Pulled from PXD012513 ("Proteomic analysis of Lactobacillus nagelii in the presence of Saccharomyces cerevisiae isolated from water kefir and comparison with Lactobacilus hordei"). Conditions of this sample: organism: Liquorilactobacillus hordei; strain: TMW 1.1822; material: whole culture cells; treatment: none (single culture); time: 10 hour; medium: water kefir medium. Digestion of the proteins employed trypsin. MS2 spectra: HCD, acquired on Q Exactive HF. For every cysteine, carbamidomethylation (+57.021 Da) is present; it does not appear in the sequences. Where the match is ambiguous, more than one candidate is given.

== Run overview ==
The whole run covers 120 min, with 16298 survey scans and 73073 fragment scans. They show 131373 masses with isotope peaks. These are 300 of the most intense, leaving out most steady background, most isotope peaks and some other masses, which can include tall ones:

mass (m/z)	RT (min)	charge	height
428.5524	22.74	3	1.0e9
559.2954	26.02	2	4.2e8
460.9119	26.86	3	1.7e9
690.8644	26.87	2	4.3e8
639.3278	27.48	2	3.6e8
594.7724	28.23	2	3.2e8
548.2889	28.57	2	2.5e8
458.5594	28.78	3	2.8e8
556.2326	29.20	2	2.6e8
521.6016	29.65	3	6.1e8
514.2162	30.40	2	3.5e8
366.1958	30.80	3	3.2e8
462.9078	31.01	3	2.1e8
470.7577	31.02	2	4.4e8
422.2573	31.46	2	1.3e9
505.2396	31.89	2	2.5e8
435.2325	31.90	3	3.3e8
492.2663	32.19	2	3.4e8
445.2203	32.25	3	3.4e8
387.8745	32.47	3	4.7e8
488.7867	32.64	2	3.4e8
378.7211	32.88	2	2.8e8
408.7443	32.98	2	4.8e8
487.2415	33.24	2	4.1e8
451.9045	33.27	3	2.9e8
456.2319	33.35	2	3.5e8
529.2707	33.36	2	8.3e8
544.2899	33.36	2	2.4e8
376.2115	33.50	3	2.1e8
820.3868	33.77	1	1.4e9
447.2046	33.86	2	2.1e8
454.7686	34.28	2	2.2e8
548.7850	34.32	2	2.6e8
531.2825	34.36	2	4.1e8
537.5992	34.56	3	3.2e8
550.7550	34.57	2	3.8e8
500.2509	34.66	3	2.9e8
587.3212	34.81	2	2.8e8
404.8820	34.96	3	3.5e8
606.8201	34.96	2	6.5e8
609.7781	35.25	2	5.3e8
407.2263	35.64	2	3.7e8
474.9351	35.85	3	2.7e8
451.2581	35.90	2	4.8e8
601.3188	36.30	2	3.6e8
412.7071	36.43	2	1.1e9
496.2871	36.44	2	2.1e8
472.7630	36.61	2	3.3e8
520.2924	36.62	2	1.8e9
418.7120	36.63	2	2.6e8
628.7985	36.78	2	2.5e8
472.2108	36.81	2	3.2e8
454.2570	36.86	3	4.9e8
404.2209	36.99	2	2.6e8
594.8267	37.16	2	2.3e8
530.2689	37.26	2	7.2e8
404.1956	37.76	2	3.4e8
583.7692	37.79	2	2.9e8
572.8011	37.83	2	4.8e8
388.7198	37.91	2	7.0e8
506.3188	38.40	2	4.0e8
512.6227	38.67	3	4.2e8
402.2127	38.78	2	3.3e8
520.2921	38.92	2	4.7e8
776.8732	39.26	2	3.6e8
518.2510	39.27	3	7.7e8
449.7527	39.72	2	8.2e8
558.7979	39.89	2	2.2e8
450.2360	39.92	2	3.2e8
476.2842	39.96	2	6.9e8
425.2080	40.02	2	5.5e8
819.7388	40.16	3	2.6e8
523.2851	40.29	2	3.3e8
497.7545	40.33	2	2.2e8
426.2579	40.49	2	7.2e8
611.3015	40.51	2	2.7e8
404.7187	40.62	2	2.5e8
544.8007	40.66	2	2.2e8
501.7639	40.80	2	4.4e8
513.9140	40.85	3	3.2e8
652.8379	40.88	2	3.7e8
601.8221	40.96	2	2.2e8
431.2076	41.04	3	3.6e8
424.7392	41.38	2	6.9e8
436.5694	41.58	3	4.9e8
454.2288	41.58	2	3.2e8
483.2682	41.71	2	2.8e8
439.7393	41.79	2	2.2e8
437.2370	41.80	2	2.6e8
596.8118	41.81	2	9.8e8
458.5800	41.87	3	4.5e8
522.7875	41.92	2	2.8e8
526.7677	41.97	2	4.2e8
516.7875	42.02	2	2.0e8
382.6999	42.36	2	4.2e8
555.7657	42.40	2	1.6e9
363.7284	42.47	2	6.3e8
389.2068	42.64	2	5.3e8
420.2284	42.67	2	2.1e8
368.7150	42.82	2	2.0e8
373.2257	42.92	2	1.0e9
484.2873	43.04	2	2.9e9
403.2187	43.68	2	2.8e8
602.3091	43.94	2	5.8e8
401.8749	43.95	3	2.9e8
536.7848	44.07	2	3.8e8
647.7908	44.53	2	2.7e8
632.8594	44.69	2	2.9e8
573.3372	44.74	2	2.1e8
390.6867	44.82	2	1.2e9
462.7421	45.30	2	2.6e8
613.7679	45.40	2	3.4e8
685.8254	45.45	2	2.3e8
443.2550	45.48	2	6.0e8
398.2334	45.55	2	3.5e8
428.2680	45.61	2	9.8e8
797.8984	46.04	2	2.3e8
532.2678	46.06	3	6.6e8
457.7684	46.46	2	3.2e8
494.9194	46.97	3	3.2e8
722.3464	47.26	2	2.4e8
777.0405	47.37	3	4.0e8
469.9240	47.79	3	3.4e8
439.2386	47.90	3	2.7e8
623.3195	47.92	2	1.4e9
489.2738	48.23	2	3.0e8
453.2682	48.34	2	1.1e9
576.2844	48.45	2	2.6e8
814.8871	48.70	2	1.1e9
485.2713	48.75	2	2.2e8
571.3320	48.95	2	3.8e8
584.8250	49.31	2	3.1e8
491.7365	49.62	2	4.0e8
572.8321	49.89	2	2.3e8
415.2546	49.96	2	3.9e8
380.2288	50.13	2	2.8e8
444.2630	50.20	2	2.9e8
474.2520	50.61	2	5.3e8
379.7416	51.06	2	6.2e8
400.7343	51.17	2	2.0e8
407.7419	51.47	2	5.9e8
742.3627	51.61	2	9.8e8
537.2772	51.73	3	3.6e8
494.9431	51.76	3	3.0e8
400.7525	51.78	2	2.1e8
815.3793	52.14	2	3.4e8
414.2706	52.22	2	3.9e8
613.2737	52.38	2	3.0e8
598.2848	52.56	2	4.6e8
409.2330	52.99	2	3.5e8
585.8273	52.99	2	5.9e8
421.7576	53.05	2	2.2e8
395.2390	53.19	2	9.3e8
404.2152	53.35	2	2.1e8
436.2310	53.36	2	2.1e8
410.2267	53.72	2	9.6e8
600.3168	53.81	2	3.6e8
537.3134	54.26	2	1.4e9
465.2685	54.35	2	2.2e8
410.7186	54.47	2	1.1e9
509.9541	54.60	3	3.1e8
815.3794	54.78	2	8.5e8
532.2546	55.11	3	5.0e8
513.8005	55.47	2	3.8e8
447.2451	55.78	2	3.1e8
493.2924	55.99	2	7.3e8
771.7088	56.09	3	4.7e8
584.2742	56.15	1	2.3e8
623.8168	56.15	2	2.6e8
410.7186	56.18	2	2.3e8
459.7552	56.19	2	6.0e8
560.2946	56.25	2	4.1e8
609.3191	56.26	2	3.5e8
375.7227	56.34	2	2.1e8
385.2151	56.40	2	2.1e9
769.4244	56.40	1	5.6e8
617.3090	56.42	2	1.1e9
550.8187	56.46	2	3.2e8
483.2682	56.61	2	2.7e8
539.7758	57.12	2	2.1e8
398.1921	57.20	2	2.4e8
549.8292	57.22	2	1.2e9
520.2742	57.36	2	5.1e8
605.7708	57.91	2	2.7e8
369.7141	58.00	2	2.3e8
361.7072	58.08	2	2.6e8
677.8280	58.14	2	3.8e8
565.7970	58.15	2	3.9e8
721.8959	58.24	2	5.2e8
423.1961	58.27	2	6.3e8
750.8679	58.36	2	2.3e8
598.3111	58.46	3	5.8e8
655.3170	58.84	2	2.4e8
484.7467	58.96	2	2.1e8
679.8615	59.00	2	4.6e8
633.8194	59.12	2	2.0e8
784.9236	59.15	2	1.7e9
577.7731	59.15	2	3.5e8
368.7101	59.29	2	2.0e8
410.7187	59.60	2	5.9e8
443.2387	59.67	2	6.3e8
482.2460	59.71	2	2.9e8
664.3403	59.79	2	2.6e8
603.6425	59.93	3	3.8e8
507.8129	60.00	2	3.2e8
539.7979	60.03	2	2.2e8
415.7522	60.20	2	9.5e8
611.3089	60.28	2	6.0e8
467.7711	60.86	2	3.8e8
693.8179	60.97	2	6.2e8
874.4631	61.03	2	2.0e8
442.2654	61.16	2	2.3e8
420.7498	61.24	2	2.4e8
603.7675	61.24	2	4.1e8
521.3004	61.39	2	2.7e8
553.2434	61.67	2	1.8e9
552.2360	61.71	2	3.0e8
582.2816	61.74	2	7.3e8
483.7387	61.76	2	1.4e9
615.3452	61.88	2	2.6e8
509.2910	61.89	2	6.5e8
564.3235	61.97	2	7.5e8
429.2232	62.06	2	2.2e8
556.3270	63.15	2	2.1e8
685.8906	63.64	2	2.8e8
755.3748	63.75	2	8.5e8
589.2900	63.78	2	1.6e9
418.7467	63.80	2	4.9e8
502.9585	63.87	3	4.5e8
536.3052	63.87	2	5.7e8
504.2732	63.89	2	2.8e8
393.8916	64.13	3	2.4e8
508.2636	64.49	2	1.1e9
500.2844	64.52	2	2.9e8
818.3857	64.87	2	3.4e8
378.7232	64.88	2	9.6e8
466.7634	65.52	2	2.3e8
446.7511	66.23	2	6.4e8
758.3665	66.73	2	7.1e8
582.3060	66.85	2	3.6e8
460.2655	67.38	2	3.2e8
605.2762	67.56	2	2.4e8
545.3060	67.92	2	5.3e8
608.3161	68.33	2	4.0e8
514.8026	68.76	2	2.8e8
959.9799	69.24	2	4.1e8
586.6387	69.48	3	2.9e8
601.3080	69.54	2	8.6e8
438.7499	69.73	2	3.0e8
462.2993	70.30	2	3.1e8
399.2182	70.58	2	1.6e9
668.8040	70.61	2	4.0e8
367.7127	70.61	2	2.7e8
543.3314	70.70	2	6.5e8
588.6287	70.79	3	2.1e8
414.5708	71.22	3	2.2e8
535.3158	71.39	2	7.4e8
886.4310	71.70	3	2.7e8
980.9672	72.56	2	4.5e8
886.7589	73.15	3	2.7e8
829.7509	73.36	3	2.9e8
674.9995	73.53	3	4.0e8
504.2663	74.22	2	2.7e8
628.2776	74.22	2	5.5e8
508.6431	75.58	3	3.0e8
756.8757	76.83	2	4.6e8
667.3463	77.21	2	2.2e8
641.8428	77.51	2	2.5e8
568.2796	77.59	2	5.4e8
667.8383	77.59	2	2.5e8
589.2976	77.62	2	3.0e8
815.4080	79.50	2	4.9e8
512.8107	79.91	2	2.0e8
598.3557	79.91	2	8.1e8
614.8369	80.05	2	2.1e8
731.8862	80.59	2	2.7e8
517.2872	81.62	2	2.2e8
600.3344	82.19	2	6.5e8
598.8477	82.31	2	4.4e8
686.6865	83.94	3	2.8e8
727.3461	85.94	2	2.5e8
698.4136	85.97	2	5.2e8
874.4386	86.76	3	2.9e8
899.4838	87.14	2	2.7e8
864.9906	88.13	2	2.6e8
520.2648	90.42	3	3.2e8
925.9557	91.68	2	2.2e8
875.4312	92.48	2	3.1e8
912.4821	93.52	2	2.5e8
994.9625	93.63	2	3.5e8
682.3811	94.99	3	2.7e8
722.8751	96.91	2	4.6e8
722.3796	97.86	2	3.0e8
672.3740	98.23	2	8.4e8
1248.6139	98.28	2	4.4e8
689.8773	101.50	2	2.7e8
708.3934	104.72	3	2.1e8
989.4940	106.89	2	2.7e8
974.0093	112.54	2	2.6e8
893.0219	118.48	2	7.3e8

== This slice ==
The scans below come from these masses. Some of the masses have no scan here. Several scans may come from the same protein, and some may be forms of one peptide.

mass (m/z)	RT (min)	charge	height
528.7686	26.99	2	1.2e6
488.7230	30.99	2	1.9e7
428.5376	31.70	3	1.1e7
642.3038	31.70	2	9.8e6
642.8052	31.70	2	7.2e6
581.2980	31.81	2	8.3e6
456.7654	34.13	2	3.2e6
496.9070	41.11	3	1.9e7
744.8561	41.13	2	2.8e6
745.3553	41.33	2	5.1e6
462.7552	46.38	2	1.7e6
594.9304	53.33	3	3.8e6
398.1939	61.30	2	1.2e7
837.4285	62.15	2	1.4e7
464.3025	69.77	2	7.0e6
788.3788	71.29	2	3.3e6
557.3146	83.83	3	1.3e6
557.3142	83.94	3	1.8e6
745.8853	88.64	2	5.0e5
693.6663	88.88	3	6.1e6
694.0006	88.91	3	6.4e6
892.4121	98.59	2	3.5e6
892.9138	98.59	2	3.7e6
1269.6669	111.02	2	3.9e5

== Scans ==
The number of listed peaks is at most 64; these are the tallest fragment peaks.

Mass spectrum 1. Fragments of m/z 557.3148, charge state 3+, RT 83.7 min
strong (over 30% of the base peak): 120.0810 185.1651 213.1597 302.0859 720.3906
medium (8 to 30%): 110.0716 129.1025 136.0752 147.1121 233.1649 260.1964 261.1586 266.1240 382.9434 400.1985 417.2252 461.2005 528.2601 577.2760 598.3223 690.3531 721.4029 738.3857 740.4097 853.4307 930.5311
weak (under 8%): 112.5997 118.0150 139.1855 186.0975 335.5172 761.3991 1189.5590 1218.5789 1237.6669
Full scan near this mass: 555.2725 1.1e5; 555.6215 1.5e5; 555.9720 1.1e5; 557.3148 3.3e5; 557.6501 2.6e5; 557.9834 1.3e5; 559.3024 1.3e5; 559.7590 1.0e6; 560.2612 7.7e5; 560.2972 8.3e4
Peak assignments:
* 185.17 = a2+
* 720.39 = y6+
* 213.16 = b2+
* 120.08 = Imm-F
* 930.53 = y8+
* 266.12 = internal-HQ
* 136.08 = Imm-Y
* 260.20 = y2+
* 400.20 = internal-YVH
* 461.20 = internal-PFTD
* 147.11 = y1+
* 110.07 = Imm-H
* 740.41 = b6+
* 129.10 = y1-H2O+
* 598.32 = y10++
Best match: IVYVHQPLPFTDIK (confidence 90%)

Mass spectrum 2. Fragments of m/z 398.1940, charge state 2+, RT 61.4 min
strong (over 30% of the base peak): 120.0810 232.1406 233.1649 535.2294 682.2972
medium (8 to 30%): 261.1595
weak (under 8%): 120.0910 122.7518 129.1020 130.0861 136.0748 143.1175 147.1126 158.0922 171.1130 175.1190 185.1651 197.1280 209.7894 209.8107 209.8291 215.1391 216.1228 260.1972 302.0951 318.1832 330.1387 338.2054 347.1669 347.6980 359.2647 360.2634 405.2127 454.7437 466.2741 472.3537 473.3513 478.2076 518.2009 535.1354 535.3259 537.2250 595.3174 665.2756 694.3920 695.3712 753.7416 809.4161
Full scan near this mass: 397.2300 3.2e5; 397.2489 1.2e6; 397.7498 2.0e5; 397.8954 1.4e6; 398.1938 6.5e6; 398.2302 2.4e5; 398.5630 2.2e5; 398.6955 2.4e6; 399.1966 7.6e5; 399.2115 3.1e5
Peak assignments:
* 535.23 = y5+
* 120.08 = Imm-F
* 682.30 = y6+
* 233.16 = a2+
* 232.14 = y2+
* 261.16 = b2+
* 175.12 = y1+
* 347.17 = y3+
* 478.21 = y4+
* 518.20 = y5-NH3+
* 330.14 = y3-NH3+
* 158.09 = y1-NH3+
* 318.18 = b3+
* 665.28 = y6-NH3+
Best match: IFGMDGR (confidence 99%)

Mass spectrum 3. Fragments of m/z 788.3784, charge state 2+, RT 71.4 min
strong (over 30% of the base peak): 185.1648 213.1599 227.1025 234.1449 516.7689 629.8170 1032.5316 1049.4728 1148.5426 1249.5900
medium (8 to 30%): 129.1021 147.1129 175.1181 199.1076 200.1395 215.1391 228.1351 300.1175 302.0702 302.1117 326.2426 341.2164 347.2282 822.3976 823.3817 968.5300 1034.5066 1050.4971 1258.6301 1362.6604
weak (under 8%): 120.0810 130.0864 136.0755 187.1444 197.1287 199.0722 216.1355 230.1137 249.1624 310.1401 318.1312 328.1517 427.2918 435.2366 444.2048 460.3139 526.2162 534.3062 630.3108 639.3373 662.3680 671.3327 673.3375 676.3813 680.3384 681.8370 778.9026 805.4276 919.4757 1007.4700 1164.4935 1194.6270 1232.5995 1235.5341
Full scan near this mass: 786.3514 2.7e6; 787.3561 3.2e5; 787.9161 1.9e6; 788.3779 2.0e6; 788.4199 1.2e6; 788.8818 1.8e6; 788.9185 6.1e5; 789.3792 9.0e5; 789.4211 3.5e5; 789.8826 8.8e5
Peak assignments:
* 1049.47 = y8+
* 200.14 = a2+
* 228.14 = b2+
* 341.22 = b3+
* 175.12 = y1+
* 823.38 = y6+
* 1235.53 = y10+
* 1164.49 = y9+
* 136.08 = Imm-Y
Best match: NLIADPEPEYQMR (confidence 85%); alternatively anything else (confidence 15%)

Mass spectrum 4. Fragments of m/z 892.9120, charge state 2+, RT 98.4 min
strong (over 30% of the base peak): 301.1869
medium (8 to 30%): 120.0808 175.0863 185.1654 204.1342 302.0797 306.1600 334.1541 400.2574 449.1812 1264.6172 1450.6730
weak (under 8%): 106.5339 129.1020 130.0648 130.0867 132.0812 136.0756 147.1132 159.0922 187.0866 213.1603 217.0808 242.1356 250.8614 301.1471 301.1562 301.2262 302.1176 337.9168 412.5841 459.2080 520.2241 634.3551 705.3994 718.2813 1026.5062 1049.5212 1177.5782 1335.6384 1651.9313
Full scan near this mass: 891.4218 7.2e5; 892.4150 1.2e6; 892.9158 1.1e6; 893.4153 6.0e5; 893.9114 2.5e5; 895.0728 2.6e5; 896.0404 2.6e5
Peak assignments:
* 301.19 = y3+
* 334.15 = b2+
* 449.18 = b3+
* 306.16 = a2+
* 120.08 = Imm-F
* 400.26 = y4+
* 1450.67 = y14+
* 204.13 = y2+
* 1264.62 = y12+
* 705.40 = y7+
* 1335.64 = y13+
* 520.22 = b4+
* 147.11 = y1+
* 159.09 = Imm-W
* 129.10 = y1-H2O+
* 217.08 = internal-SE
* 634.36 = y6+
* 1177.58 = y11+
* 130.09 = y1-NH3+
* 718.28 = b6-H2O+
Best match: FWDASEDDIASFVPGK with an M+1 precursor (confidence 99%)

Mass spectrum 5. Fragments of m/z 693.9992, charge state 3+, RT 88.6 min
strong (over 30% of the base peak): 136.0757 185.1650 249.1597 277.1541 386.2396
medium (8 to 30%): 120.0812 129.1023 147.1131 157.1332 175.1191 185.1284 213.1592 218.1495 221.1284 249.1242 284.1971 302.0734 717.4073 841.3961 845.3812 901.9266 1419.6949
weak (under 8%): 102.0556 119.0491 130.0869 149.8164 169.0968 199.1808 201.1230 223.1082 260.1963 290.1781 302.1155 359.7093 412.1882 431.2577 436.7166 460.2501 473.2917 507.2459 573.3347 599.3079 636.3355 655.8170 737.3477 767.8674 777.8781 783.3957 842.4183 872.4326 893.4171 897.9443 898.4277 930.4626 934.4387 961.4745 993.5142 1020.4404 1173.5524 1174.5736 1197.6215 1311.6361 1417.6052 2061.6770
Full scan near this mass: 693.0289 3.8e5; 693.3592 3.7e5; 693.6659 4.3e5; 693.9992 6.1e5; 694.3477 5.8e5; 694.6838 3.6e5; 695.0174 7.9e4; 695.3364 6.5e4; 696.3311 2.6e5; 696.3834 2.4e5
Peak assignments:
* 136.08 = Imm-Y
* 249.16 = a2+
* 277.15 = b2+
* 386.24 = y4+
* 901.93 = y15++
* 129.10 = y1-H2O+
* 147.11 = y1+
* 845.38 = y14++
* 120.08 = Imm-F
* 218.15 = y2+
* 1173.55 = y10+
* 636.34 = y6+
* 737.35 = y12++
* 783.40 = y7+
* 655.82 = y11++
* 169.10 = internal-PA
* 893.42 = y15-NH3++
* 102.06 = Imm-E
* 930.46 = y8+
* 201.12 = y2-NH3+
* 130.09 = y1-NH3+
Best match: YLLSEYHDQFFSYPAAK with an M+1 precursor (confidence 99%)

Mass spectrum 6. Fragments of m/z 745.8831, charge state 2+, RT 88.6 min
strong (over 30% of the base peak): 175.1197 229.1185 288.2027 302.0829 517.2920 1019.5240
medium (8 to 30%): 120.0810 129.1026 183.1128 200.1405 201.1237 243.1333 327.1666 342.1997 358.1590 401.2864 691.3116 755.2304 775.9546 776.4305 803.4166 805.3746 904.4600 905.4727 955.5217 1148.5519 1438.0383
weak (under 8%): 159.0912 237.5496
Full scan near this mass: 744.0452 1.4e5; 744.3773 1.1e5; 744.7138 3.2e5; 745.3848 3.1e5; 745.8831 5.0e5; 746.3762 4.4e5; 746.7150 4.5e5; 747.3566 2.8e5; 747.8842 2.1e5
Peak assignments:
* 229.12 = b2+
* 1019.52 = y8+
* 175.12 = y1+
* 288.20 = y2+
* 201.12 = a2+
* 1148.55 = y9+
* 401.29 = y3+
* 776.43 = y6+
* 955.52 = y8-CH4SO+
* 905.47 = y7+
* 358.16 = internal-DLE
* 243.13 = internal-LE
* 342.20 = b3+
Best match: IDLENEDM(+15.99)ILLR with an M+1 precursor (confidence 99%)

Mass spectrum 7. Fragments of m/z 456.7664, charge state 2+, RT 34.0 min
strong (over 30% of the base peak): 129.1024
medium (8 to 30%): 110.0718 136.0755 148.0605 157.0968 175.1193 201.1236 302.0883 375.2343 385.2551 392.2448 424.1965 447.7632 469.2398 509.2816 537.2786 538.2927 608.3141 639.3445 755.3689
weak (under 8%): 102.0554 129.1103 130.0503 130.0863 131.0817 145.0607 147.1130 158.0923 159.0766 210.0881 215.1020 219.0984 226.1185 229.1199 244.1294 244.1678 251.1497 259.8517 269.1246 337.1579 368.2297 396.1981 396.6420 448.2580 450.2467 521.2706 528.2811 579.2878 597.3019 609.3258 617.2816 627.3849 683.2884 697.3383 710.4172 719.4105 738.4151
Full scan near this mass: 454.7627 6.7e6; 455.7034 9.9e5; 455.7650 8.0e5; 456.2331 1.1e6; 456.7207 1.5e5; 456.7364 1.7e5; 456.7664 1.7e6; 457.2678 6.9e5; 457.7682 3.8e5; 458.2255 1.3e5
Peak assignments:
* 175.12 = y1+
* 392.24 = y6++
* 447.76 = parent-H2O++
* 608.31 = b5-NH3+
* 385.26 = y3+
* 448.26 = parent-NH3++
* 627.38 = y5+
* 528.28 = b4+
* 710.42 = a6+
* 102.06 = a1+
* 738.42 = b6+
* 368.23 = y3-NH3+
* 269.12 = b2-NH3+
* 158.09 = y1-NH3+
Best match: EREIPLR (confidence 40%); alternatively anything else (confidence 60%)
Probably mixed in: GVSAQHLAE/2 at m/z 456.23, with y1+ 148.06, b2+ 157.10, y2+ 219.10, b3+ 244.13, y4+ 469.24, y5+ 597.30, y7+ 755.37

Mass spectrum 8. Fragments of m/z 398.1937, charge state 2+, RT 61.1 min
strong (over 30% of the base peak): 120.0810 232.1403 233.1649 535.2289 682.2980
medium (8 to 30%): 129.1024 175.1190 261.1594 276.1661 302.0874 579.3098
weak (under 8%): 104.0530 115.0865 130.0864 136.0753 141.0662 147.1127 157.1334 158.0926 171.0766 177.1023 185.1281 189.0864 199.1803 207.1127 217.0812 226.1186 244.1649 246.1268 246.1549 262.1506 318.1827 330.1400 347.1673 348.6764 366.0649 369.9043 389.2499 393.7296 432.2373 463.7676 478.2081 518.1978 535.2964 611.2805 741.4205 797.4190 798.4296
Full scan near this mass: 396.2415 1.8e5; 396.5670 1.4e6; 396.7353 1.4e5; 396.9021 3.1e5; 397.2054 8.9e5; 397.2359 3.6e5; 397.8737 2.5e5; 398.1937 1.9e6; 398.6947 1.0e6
Same precursor as scan 2 and at about the same time. The peaks in common include scan 2's b2+, b3+, y1+, y2+, y3+, y4+, y5+ and y6+.
Peak assignments:
* 535.23 = y5+
* 120.08 = Imm-F
* 682.30 = y6+
* 233.16 = a2+
* 232.14 = y2+
* 175.12 = y1+
* 261.16 = b2+
* 478.21 = y4+
* 158.09 = y1-NH3+
* 347.17 = y3+
* 518.20 = y5-NH3+
* 330.14 = y3-NH3+
* 318.18 = b3+
* 104.05 = Imm-M
Best match: IFGMDGR (confidence 99%)

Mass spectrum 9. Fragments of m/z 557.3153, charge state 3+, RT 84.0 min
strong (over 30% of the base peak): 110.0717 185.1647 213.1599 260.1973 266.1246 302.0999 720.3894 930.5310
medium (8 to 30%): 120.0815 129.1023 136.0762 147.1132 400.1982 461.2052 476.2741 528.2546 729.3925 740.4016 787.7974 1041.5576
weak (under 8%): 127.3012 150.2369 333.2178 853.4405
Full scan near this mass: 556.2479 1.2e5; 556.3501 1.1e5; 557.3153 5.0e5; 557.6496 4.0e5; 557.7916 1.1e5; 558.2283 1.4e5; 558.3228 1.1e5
The same precursor as scan 1 and at about the same time. Shared peaks include that scan's b2+, b6+, y1+, y2+, y6+ and y8+.
Peak assignments:
* 185.16 = a2+
* 720.39 = y6+
* 930.53 = y8+
* 213.16 = b2+
* 266.12 = internal-HQ
* 110.07 = Imm-H
* 260.20 = y2+
* 400.20 = internal-YVH
* 528.25 = internal-YVHQ
* 120.08 = Imm-F
* 461.21 = internal-PFTD
* 136.08 = Imm-Y
* 1041.56 = y9-NH3+
* 729.39 = y12++
* 476.27 = y4+
* 129.10 = y1-H2O+
* 740.40 = b6+
* 147.11 = y1+
Best match: IVYVHQPLPFTDIK (confidence 90%)

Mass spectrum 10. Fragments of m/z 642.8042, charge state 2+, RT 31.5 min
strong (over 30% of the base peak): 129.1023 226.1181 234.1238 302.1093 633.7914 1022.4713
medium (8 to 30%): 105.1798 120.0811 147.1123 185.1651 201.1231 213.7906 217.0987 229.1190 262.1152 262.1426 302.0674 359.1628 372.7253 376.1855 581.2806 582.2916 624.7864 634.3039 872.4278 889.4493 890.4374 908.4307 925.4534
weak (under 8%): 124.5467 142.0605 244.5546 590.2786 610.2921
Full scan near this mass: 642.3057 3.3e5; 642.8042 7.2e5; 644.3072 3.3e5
Peak assignments:
* 234.12 = a2+
* 1022.47 = b8+
* 633.79 = parent-NH3++
* 120.08 = Imm-F
* 908.43 = b7+
* 581.28 = b4+
* 262.14 = y2+
* 376.19 = y3+
* 262.12 = b2+
* 359.16 = y3-NH3+
Best match: NFYRPTENKD with an M+1 precursor (confidence 65%); alternatively anything else (confidence 35%)

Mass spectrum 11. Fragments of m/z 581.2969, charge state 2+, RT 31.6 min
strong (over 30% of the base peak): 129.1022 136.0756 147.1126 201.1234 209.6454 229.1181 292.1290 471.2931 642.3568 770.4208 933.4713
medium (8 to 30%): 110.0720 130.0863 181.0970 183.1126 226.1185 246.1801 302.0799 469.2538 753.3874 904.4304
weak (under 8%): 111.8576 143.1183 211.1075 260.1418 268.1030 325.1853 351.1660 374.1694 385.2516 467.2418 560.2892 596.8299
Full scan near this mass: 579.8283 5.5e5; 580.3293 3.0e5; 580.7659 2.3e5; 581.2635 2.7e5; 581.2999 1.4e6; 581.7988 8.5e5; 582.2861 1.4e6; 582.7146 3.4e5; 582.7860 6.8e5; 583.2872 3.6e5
Peak assignments:
* 642.36 = y6+
* 136.08 = Imm-Y
* 201.12 = a2+
* 471.29 = y4+
* 933.47 = y8+
* 292.13 = internal-YQ
* 129.10 = y1-H2O+
* 770.42 = y7+
* 229.12 = b2+
* 147.11 = y1+
* 753.39 = y7-NH3+
* 246.18 = y2+
* 130.09 = y1-NH3+
* 226.12 = internal-PQ
* 211.11 = b2-H2O+
* 467.24 = y8++
* 374.17 = b3-H2O+
* 325.19 = internal-PQV
Best match: EVYQGNPQVK (confidence 99%)

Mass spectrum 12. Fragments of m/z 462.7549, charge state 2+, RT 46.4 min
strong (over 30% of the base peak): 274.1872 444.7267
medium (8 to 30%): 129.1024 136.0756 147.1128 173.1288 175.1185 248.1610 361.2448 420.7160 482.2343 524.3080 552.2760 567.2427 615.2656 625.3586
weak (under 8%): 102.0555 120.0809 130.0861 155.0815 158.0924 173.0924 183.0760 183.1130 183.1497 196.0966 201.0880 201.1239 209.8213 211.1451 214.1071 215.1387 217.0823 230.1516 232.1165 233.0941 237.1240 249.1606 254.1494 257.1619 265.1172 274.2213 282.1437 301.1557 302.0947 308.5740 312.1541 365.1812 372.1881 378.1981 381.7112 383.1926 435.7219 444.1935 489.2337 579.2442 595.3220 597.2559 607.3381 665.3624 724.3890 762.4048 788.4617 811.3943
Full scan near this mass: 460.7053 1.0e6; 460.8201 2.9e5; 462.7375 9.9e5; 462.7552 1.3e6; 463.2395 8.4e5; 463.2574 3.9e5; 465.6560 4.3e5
Peak assignments:
* 625.36 = y5+
* 136.08 = Imm-Y
* 248.16 = y2+
* 524.31 = y4+
* 129.10 = y1-H2O+
* 361.24 = y3+
* 147.11 = y1+
* 173.09 = a2+
* 383.19 = b4-H2O+
* 183.08 = b2-H2O+
* 130.09 = y1-NH3+
* 201.09 = b2+
* 102.06 = a1+
* 230.15 = y2-H2O+
* 282.14 = b3-H2O+
Best match: EAVTYLTK (confidence 98%)

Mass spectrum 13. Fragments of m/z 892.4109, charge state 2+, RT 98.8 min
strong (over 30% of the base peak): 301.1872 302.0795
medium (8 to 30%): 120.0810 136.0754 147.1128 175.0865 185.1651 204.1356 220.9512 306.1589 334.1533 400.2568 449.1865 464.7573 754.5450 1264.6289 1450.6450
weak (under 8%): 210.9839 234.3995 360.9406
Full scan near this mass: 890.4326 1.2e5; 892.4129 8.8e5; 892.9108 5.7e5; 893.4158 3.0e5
Peak assignments:
* 301.19 = y3+
* 449.19 = b3+
* 306.16 = a2+
* 204.14 = y2+
* 334.15 = b2+
* 120.08 = Imm-F
* 400.26 = y4+
* 1450.65 = y14+
* 1264.63 = y12+
* 147.11 = y1+
Best match: FWDASEDDIASFVPGK (confidence 90%)

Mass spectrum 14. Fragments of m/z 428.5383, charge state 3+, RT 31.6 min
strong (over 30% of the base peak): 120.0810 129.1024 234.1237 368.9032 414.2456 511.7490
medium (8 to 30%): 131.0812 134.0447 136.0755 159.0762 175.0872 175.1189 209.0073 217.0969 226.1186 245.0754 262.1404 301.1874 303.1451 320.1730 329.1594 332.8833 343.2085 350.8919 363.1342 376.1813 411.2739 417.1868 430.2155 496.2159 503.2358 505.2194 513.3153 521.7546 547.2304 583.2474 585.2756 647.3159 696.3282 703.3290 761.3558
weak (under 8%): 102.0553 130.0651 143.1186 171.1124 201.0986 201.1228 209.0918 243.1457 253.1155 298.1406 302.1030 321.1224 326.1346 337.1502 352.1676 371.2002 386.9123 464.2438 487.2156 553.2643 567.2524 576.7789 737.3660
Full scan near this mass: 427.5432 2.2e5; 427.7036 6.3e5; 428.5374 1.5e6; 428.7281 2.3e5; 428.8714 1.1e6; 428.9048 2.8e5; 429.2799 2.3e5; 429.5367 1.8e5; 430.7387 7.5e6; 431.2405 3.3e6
Peak assignments:
* 120.08 = Imm-F
* 511.75 = y8++
* 234.12 = a2+
* 136.08 = Imm-Y
* 505.22 = y4+
* 430.22 = y7++
* 376.18 = y3+
* 503.24 = y8-NH3++
* 585.28 = y9++
* 134.04 = y1+
* 262.14 = y2+
* 703.33 = y6+
* 487.22 = y4-H2O+
* 102.06 = Imm-E
* 576.78 = y9-NH3++
* 352.17 = y6++
* 253.12 = y4++
Best match: NFYRPTENKD (confidence 99%)

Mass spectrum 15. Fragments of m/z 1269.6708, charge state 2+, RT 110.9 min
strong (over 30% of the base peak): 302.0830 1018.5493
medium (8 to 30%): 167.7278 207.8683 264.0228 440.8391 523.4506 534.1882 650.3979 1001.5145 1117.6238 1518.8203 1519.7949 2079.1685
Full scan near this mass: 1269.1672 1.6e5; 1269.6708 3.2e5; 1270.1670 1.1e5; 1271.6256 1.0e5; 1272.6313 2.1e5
Peak assignments:
* 1018.55 = y9+
* 1117.62 = y10+
* 1518.82 = y14+
* 1001.51 = y9-NH3+
Best match: FTINEDSIVTNSVVPSQIEFLGK with an M+1 precursor (confidence 55%); alternatively anything else (confidence 45%)

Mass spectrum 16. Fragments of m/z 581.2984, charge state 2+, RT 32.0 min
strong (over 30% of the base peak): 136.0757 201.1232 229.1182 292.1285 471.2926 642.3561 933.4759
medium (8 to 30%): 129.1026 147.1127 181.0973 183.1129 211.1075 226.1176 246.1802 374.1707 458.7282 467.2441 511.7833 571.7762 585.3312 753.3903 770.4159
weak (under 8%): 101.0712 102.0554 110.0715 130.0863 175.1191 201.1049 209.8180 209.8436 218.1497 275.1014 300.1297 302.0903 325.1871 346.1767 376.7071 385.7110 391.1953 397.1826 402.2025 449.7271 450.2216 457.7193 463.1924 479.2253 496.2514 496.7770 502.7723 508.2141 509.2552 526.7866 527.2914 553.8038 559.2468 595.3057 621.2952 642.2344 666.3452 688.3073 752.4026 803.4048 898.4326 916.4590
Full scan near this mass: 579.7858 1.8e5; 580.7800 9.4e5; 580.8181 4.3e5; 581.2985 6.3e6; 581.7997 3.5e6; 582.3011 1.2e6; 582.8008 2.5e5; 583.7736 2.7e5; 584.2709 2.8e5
Same precursor as scan 11 and at about the same time. The peaks in common include that scan's b2+, y1+, y2+, y4+, y6+, y7+, y8+ and y8++.
Peak assignments:
* 136.08 = Imm-Y
* 642.36 = y6+
* 201.12 = a2+
* 471.29 = y4+
* 933.48 = y8+
* 292.13 = internal-YQ
* 229.12 = b2+
* 770.42 = y7+
* 753.39 = y7-NH3+
* 147.11 = y1+
* 226.12 = internal-PQ
* 467.24 = y8++
* 374.17 = b3-H2O+
* 129.10 = y1-H2O+
* 211.11 = b2-H2O+
* 458.73 = y8-NH3++
* 246.18 = y2+
* 585.33 = y5+
* 325.19 = internal-PQV
* 130.09 = y1-NH3+
* 391.20 = internal-VYQ
* 385.71 = y7++
* 101.07 = Imm-Q
* 300.13 = internal-QGN
* 463.19 = internal-YQGN
* 916.46 = y8-NH3+
* 559.25 = b5-H2O+
* 102.06 = a1+
* 397.18 = internal-QGNP
Best match: EVYQGNPQVK (confidence 99%)

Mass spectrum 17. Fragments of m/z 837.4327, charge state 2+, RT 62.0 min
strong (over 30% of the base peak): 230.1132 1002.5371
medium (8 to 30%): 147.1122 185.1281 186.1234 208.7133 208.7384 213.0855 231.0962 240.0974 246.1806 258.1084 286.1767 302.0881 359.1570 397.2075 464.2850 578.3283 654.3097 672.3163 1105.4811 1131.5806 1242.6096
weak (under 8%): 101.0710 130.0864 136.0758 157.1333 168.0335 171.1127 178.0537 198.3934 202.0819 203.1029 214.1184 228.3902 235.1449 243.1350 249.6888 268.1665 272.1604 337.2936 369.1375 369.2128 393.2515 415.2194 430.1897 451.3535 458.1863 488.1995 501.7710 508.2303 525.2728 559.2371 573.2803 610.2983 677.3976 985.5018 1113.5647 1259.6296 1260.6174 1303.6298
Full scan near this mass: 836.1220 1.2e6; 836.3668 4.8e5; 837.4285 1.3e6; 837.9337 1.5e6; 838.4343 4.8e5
Peak assignments:
* 1002.54 = y9+
* 230.11 = internal-EQ-CO
* 1131.58 = y10+
* 258.11 = internal-EQ
* 359.16 = internal-TEQ
* 578.33 = y5+
* 397.21 = b4-H2O+
* 672.32 = b6+
* 1242.61 = y11-NH3+
* 464.29 = y4+
* 186.12 = internal-NV-CO
* 654.31 = b6-H2O+
* 185.13 = b2+
* 240.10 = internal-EQ-H2O
* 231.10 = internal-TE
* 286.18 = b3+
* 147.11 = y1+
* 213.09 = internal-TE-H2O
* 246.18 = y2+
* 268.17 = b3-H2O+
* 488.20 = internal-TEQE
* 501.77 = y9++
* 1259.63 = y11+
* 985.50 = y9-NH3+
* 101.07 = Imm-Q
* 525.27 = b5-H2O+
* 203.10 = internal-TE-CO
* 157.13 = a2+
* 393.25 = y3+
* 415.22 = b4+
* 1113.56 = y10-H2O+
* 430.19 = internal-ATEQ
* 214.12 = internal-NV
* 677.40 = y6+
* 130.09 = y1-NH3+
Best match: LATEQEPNNVNAFVK (confidence 90%)

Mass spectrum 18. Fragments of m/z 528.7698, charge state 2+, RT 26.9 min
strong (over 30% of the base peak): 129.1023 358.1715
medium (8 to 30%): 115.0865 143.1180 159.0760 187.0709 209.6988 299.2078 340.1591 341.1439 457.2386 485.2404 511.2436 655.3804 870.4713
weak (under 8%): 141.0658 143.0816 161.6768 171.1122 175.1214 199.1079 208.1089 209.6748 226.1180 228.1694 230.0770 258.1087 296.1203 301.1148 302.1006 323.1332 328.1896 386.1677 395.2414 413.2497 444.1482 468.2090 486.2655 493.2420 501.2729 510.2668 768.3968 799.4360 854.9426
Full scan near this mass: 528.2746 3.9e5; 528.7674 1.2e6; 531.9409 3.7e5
Peak assignments: none made
Best match: no confident match

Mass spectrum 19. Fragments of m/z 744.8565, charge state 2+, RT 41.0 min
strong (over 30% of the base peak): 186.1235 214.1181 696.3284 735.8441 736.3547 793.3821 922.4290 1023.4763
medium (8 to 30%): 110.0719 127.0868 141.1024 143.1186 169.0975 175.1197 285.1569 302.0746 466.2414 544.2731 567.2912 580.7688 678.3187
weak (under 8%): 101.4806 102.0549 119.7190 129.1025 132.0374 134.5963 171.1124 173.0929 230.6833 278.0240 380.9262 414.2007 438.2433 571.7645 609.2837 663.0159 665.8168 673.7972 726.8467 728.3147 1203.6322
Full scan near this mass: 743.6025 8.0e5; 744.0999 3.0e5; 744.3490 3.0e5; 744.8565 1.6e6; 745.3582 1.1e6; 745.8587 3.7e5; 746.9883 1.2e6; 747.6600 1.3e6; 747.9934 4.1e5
Peak assignments:
* 793.38 = b8+
* 735.84 = parent-H2O++
* 1023.48 = y9+
* 922.43 = y8+
* 736.35 = parent-NH3++
* 696.33 = b7+
* 580.77 = y10++
* 175.12 = y1+
* 466.24 = b5+
* 567.29 = b6+
* 110.07 = Imm-H
* 143.12 = internal-LG-CO
* 678.32 = b7-H2O+
* 571.76 = y10-H2O++
* 609.28 = y11++
* 438.24 = a5+
* 171.11 = internal-LG
* 665.82 = y12++
* 102.05 = Imm-E
Best match: GTLGHTEPGTFSER (confidence 99%)

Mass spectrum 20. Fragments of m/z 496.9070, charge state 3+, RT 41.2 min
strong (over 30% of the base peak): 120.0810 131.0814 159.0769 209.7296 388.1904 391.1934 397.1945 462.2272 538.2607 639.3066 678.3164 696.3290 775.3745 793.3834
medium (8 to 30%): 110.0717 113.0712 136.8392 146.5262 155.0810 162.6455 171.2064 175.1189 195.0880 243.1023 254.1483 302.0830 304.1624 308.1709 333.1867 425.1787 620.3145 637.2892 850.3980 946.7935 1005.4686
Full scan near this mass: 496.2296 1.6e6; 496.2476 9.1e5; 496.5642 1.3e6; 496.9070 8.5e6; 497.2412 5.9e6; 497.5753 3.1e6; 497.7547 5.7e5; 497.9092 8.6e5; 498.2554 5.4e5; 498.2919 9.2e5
Same neutral mass as scan 19, in a different charge state and at about the same time. Shared peaks include that scan's b7+, b8+ and y1+.
Peak assignments:
* 538.26 = y4+
* 391.19 = y3+
* 696.33 = b7+
* 678.32 = b7-H2O+
* 775.37 = b8-H2O+
* 131.08 = a2+
* 388.19 = b8-H2O++
* 120.08 = Imm-F
* 159.08 = b2+
* 793.38 = b8+
* 639.31 = y5+
* 397.19 = b8++
* 195.09 = internal-GH
* 110.07 = Imm-H
* 175.12 = y1+
* 425.18 = internal-GHTE
* 308.17 = internal-LGH
* 850.40 = b9+
* 155.08 = internal-PG
* 304.16 = y2+
* 1005.47 = y9-H2O+
* 254.15 = b3-H2O+
Best match: GTLGHTEPGTFSER (confidence 99%)

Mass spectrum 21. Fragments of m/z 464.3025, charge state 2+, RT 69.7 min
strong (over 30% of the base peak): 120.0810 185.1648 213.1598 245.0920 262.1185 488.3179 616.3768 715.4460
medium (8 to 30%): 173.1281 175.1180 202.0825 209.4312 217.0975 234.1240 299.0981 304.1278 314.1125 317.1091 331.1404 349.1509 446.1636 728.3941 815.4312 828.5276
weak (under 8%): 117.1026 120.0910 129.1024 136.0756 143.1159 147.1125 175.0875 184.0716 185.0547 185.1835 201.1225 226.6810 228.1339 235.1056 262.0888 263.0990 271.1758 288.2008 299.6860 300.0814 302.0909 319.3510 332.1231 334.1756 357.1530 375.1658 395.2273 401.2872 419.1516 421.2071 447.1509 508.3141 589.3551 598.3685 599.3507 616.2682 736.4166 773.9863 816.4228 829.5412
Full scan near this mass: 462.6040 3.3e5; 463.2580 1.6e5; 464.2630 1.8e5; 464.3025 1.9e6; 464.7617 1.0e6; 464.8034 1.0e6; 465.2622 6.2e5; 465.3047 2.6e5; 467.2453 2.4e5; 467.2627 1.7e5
Peak assignments:
* 715.45 = y6+
* 185.16 = a2+
* 616.38 = y5+
* 213.16 = b2+
* 488.32 = y4+
* 828.53 = y7+
* 175.12 = y1+
* 228.13 = internal-VQ
* 599.35 = y5-NH3+
* 288.20 = y2+
* 598.37 = y5-H2O+
* 401.29 = y3+
* 271.18 = y2-NH3+
* 299.69 = y5-H2O++
Best match: VLVQSIIR (confidence 99%)
Probably mixed in: LSGYLFTK/2 at m/z 464.76, with y1+ 147.11, b2+ 201.12, y3+ 395.23, b4+ 421.21, y4+ 508.31, y6+ 728.39, y7+ 815.43

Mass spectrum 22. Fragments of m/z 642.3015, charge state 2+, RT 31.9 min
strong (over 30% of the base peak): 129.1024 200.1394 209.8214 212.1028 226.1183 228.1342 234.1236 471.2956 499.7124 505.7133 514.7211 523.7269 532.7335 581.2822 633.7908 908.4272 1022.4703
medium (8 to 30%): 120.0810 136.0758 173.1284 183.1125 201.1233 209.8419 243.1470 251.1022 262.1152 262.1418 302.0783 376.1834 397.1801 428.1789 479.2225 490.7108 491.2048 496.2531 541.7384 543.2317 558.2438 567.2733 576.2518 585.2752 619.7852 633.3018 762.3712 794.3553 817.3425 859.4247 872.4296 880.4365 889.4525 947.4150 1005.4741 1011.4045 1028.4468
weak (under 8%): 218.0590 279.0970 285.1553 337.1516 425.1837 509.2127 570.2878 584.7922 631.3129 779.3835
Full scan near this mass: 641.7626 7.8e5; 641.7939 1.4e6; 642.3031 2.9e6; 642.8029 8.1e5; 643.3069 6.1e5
The same neutral mass as scan 14, at another charge and at about the same time. Recurring here: that scan's y2+, y3+ and y9++.
Peak assignments:
* 234.12 = a2+
* 633.79 = parent-NH3++
* 1022.47 = b8+
* 908.43 = b7+
* 581.28 = b4+
* 136.08 = Imm-Y
* 120.08 = Imm-F
* 262.14 = y2+
* 262.12 = b2+
* 880.44 = a7+
* 633.30 = parent-H2O++
* 1005.47 = y8-NH3+
* 859.42 = y7+
* 397.18 = a3+
* 376.18 = y3+
* 567.27 = b9-NH3++
* 585.28 = y9++
* 425.18 = b3+
* 570.29 = internal-PTENK
* 779.38 = b6+
Best match: NFYRPTENKD (confidence 99%)

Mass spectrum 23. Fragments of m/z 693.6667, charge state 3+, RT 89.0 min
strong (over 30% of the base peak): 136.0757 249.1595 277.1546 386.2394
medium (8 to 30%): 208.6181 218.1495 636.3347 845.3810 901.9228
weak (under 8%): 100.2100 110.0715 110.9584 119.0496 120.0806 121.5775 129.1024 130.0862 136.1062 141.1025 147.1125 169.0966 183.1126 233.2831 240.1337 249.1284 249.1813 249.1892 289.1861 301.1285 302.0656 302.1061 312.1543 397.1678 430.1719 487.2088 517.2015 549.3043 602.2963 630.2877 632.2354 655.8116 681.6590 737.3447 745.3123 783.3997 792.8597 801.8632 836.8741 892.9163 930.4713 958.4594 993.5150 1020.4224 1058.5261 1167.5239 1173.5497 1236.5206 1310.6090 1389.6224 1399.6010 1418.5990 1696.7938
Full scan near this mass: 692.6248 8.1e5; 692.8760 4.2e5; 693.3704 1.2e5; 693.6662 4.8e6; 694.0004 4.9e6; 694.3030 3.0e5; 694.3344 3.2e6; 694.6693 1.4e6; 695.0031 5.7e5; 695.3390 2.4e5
Peak assignments:
* 249.16 = a2+
* 136.08 = Imm-Y
* 277.15 = b2+
* 386.24 = y4+
* 901.92 = y15++
* 845.38 = y14++
* 636.33 = y6+
* 218.15 = y2+
* 1173.55 = y10+
* 655.81 = y11++
* 120.08 = Imm-F
* 783.40 = y7+
* 958.46 = y16++
* 129.10 = y1-H2O+
* 147.11 = y1+
* 549.30 = y5+
* 737.34 = y12++
* 240.13 = internal-PAA
* 892.92 = y15-H2O++
* 289.19 = y3+
* 1310.61 = y11+
* 1058.53 = y9+
* 930.47 = y8+
* 130.09 = y1-NH3+
* 169.10 = internal-PA
* 110.07 = Imm-H
* 301.13 = internal-YH
* 517.20 = internal-SEYH
* 141.10 = internal-PA-CO
* 801.86 = y13++
* 792.86 = y13-H2O++
* 836.87 = y14-NH3++
* 430.17 = internal-EYH
Best match: YLLSEYHDQFFSYPAAK (confidence 99%)

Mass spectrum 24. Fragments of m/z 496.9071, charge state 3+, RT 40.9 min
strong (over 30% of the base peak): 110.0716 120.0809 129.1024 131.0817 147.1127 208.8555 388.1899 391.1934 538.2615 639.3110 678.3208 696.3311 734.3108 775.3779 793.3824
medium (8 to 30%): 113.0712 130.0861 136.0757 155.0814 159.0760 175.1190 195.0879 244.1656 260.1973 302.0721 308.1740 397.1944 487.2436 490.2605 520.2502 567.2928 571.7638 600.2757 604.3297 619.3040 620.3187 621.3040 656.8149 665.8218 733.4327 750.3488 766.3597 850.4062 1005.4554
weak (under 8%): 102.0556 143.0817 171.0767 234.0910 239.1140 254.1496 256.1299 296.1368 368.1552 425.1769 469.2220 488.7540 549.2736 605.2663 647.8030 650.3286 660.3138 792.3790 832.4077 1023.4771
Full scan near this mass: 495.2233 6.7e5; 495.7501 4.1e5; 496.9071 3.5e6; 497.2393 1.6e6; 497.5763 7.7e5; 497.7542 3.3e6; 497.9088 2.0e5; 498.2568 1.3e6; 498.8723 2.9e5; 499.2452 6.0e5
The same precursor as scan 20 and at about the same time. Shared peaks include scan 20's b7+, b8+, b8++, b9+, y1+, y3+, y4+ and y5+.
Peak assignments:
* 538.26 = y4+
* 391.19 = y3+
* 696.33 = b7+
* 775.38 = b8-H2O+
* 120.08 = Imm-F
* 793.38 = b8+
* 678.32 = b7-H2O+
* 388.19 = b8-H2O++
* 131.08 = a2+
* 110.07 = Imm-H
* 639.31 = y5+
* 159.08 = b2+
* 397.19 = b8++
* 175.12 = y1+
* 244.17 = a3+
* 195.09 = internal-GH
* 656.81 = y12-H2O++
* 850.41 = b9+
* 665.82 = y12++
* 308.17 = internal-LGH
* 520.25 = y4-H2O+
* 155.08 = internal-PG
* 600.28 = y11-H2O++
* 567.29 = b6+
* 1005.46 = y9-H2O+
* 621.30 = y5-H2O+
* 571.76 = y10-H2O++
* 254.15 = b3-H2O+
* 239.11 = internal-HT
* 425.18 = internal-GHTE
* 102.06 = Imm-E
* 1023.48 = y9+
* 549.27 = b6-H2O+
* 296.14 = internal-GHT
* 256.13 = internal-PGT
* 368.16 = internal-HTE
Best match: GTLGHTEPGTFSER (confidence 99%)

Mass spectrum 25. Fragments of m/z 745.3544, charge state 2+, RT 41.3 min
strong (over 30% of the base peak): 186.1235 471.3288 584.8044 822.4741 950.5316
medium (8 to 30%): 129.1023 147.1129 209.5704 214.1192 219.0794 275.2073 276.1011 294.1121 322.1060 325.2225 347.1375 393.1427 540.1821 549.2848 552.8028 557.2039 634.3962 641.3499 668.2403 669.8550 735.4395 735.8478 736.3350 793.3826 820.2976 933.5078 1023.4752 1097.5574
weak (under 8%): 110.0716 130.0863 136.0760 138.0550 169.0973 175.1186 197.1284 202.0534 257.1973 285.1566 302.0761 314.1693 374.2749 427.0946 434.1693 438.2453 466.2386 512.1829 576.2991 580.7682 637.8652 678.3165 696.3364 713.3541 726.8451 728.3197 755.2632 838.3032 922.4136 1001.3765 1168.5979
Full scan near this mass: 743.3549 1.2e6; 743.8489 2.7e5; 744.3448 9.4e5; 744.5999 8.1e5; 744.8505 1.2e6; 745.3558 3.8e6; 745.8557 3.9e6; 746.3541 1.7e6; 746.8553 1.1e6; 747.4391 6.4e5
Peak assignments:
* 549.28 = b6-H2O+
* 735.85 = parent-H2O++
* 793.38 = b8+
* 736.34 = parent-NH3++
* 1023.48 = y9+
* 580.77 = y10++
* 922.41 = y8+
* 678.32 = b7-H2O+
* 438.25 = a5+
* 466.24 = b5+
* 175.12 = y1+
* 696.34 = b7+
* 110.07 = Imm-H
Best match: GTLGHTEPGTFSER with an M+1 precursor (confidence 60%); alternatively anything else (confidence 40%)

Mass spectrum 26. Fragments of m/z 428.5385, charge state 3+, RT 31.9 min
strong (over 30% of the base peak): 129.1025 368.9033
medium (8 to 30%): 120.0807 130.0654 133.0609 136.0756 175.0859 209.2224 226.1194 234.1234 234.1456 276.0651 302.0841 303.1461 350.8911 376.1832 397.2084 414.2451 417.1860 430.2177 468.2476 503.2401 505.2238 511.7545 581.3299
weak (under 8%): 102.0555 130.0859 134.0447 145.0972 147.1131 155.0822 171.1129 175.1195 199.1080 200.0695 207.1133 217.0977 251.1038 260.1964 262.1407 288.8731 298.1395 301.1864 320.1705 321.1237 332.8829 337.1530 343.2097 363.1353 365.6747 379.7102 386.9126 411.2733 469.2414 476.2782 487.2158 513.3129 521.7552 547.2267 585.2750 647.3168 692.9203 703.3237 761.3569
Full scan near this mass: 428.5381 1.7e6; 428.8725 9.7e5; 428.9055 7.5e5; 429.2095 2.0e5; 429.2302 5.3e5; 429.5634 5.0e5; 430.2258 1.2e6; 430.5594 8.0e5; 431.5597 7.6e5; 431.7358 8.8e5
Same precursor as scan 14 and at about the same time. The peaks in common include scan 14's y1+, y2+, y3+, y4+, y6+, y7++, y8++ and y9++.
Peak assignments:
* 120.08 = Imm-F
* 234.12 = a2+
* 136.08 = Imm-Y
* 511.75 = y8++
* 505.22 = y4+
* 430.22 = y7++
* 503.24 = y8-NH3++
* 376.18 = y3+
* 703.32 = y6+
* 487.22 = y4-H2O+
* 262.14 = y2+
* 585.28 = y9++
* 134.04 = y1+
* 102.06 = Imm-E
Best match: NFYRPTENKD (confidence 99%)

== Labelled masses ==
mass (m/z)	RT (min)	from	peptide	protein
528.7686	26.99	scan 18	unassigned	-
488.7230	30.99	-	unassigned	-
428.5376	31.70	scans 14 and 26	NFYRPTENKD	3'-5' exonuclease (A0A3Q8CBP4)
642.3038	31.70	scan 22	NFYRPTENKD	3'-5' exonuclease (A0A3Q8CBP4)
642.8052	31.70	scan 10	NFYRPTENKD with an M+1 precursor (uncertain)	3'-5' exonuclease (A0A3Q8CBP4), if the peptide is right
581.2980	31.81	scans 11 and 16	EVYQGNPQVK	3'-5' exonuclease (A0A3Q8CBP4)
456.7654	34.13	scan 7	EREIPLR (only a guess)	Glycosyl transferase family 1 domain-containing protein (A0A3S6QND9), if the peptide is right
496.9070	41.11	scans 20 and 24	GTLGHTEPGTFSER	3'-5' exonuclease (A0A3Q8CBP4)
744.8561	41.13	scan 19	GTLGHTEPGTFSER	3'-5' exonuclease (A0A3Q8CBP4)
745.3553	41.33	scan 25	GTLGHTEPGTFSER with an M+1 precursor (uncertain)	3'-5' exonuclease (A0A3Q8CBP4), if the peptide is right
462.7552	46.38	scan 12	EAVTYLTK	GNAT family N-acetyltransferase (A0A3Q8CSJ9)
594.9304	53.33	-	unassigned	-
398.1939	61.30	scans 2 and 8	IFGMDGR	3'-5' exonuclease (A0A3Q8CBP4)
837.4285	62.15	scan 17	LATEQEPNNVNAFVK	3'-5' exonuclease (A0A3Q8CBP4)
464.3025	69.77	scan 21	VLVQSIIR	Glycosyl transferase family 1 domain-containing protein (A0A3S6QND9)
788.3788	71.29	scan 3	NLIADPEPEYQMR	GNAT family N-acetyltransferase (A0A3Q8CSJ9)
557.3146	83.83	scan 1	IVYVHQPLPFTDIK	Glycosyl transferase family 1 domain-containing protein (A0A3S6QND9)
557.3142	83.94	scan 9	IVYVHQPLPFTDIK	Glycosyl transferase family 1 domain-containing protein (A0A3S6QND9)
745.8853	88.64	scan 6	IDLENEDM(+15.99)ILLR with an M+1 precursor	3'-5' exonuclease (A0A3Q8CBP4)
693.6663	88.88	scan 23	YLLSEYHDQFFSYPAAK	3'-5' exonuclease (A0A3Q8CBP4)
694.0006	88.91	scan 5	YLLSEYHDQFFSYPAAK with an M+1 precursor	3'-5' exonuclease (A0A3Q8CBP4)
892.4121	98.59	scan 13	FWDASEDDIASFVPGK	3'-5' exonuclease (A0A3Q8CBP4)
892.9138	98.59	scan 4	FWDASEDDIASFVPGK with an M+1 precursor	3'-5' exonuclease (A0A3Q8CBP4)
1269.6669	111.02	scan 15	FTINEDSIVTNSVVPSQIEFLGK with an M+1 precursor (uncertain)	Glycosyl transferase family 1 domain-containing protein (A0A3S6QND9), if the peptide is right

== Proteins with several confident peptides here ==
- Scans 1, 9 and 21: 2 peptides of Glycosyl transferase family 1 domain-containing protein (BSQ49_04355, A0A3S6QND9, Liquorilactobacillus hordei). These scans cover residues 104-117 and 350-357 of its 363 residues. Scans 7 and 15 may belong here too.
- Scans 2, 4, 5, 6, 8, 11, 13, 14, 16, 17, 19, 20, 22, 23, 24 and 26: 8 peptides of 3'-5' exonuclease (BSQ49_03405, A0A3Q8CBP4, Liquorilactobacillus hordei). These scans cover residues 51-66, 75-84, 90-104, 135-151, 236-247 and 288-318 of its 318 residues. Scans 10 and 25 may belong here too.
- Scans 3 and 12: 2 peptides of GNAT family N-acetyltransferase (BSQ49_03910, A0A3Q8CSJ9, Liquorilactobacillus hordei). These scans cover residues 129-141 and 184-191 of its 293 residues.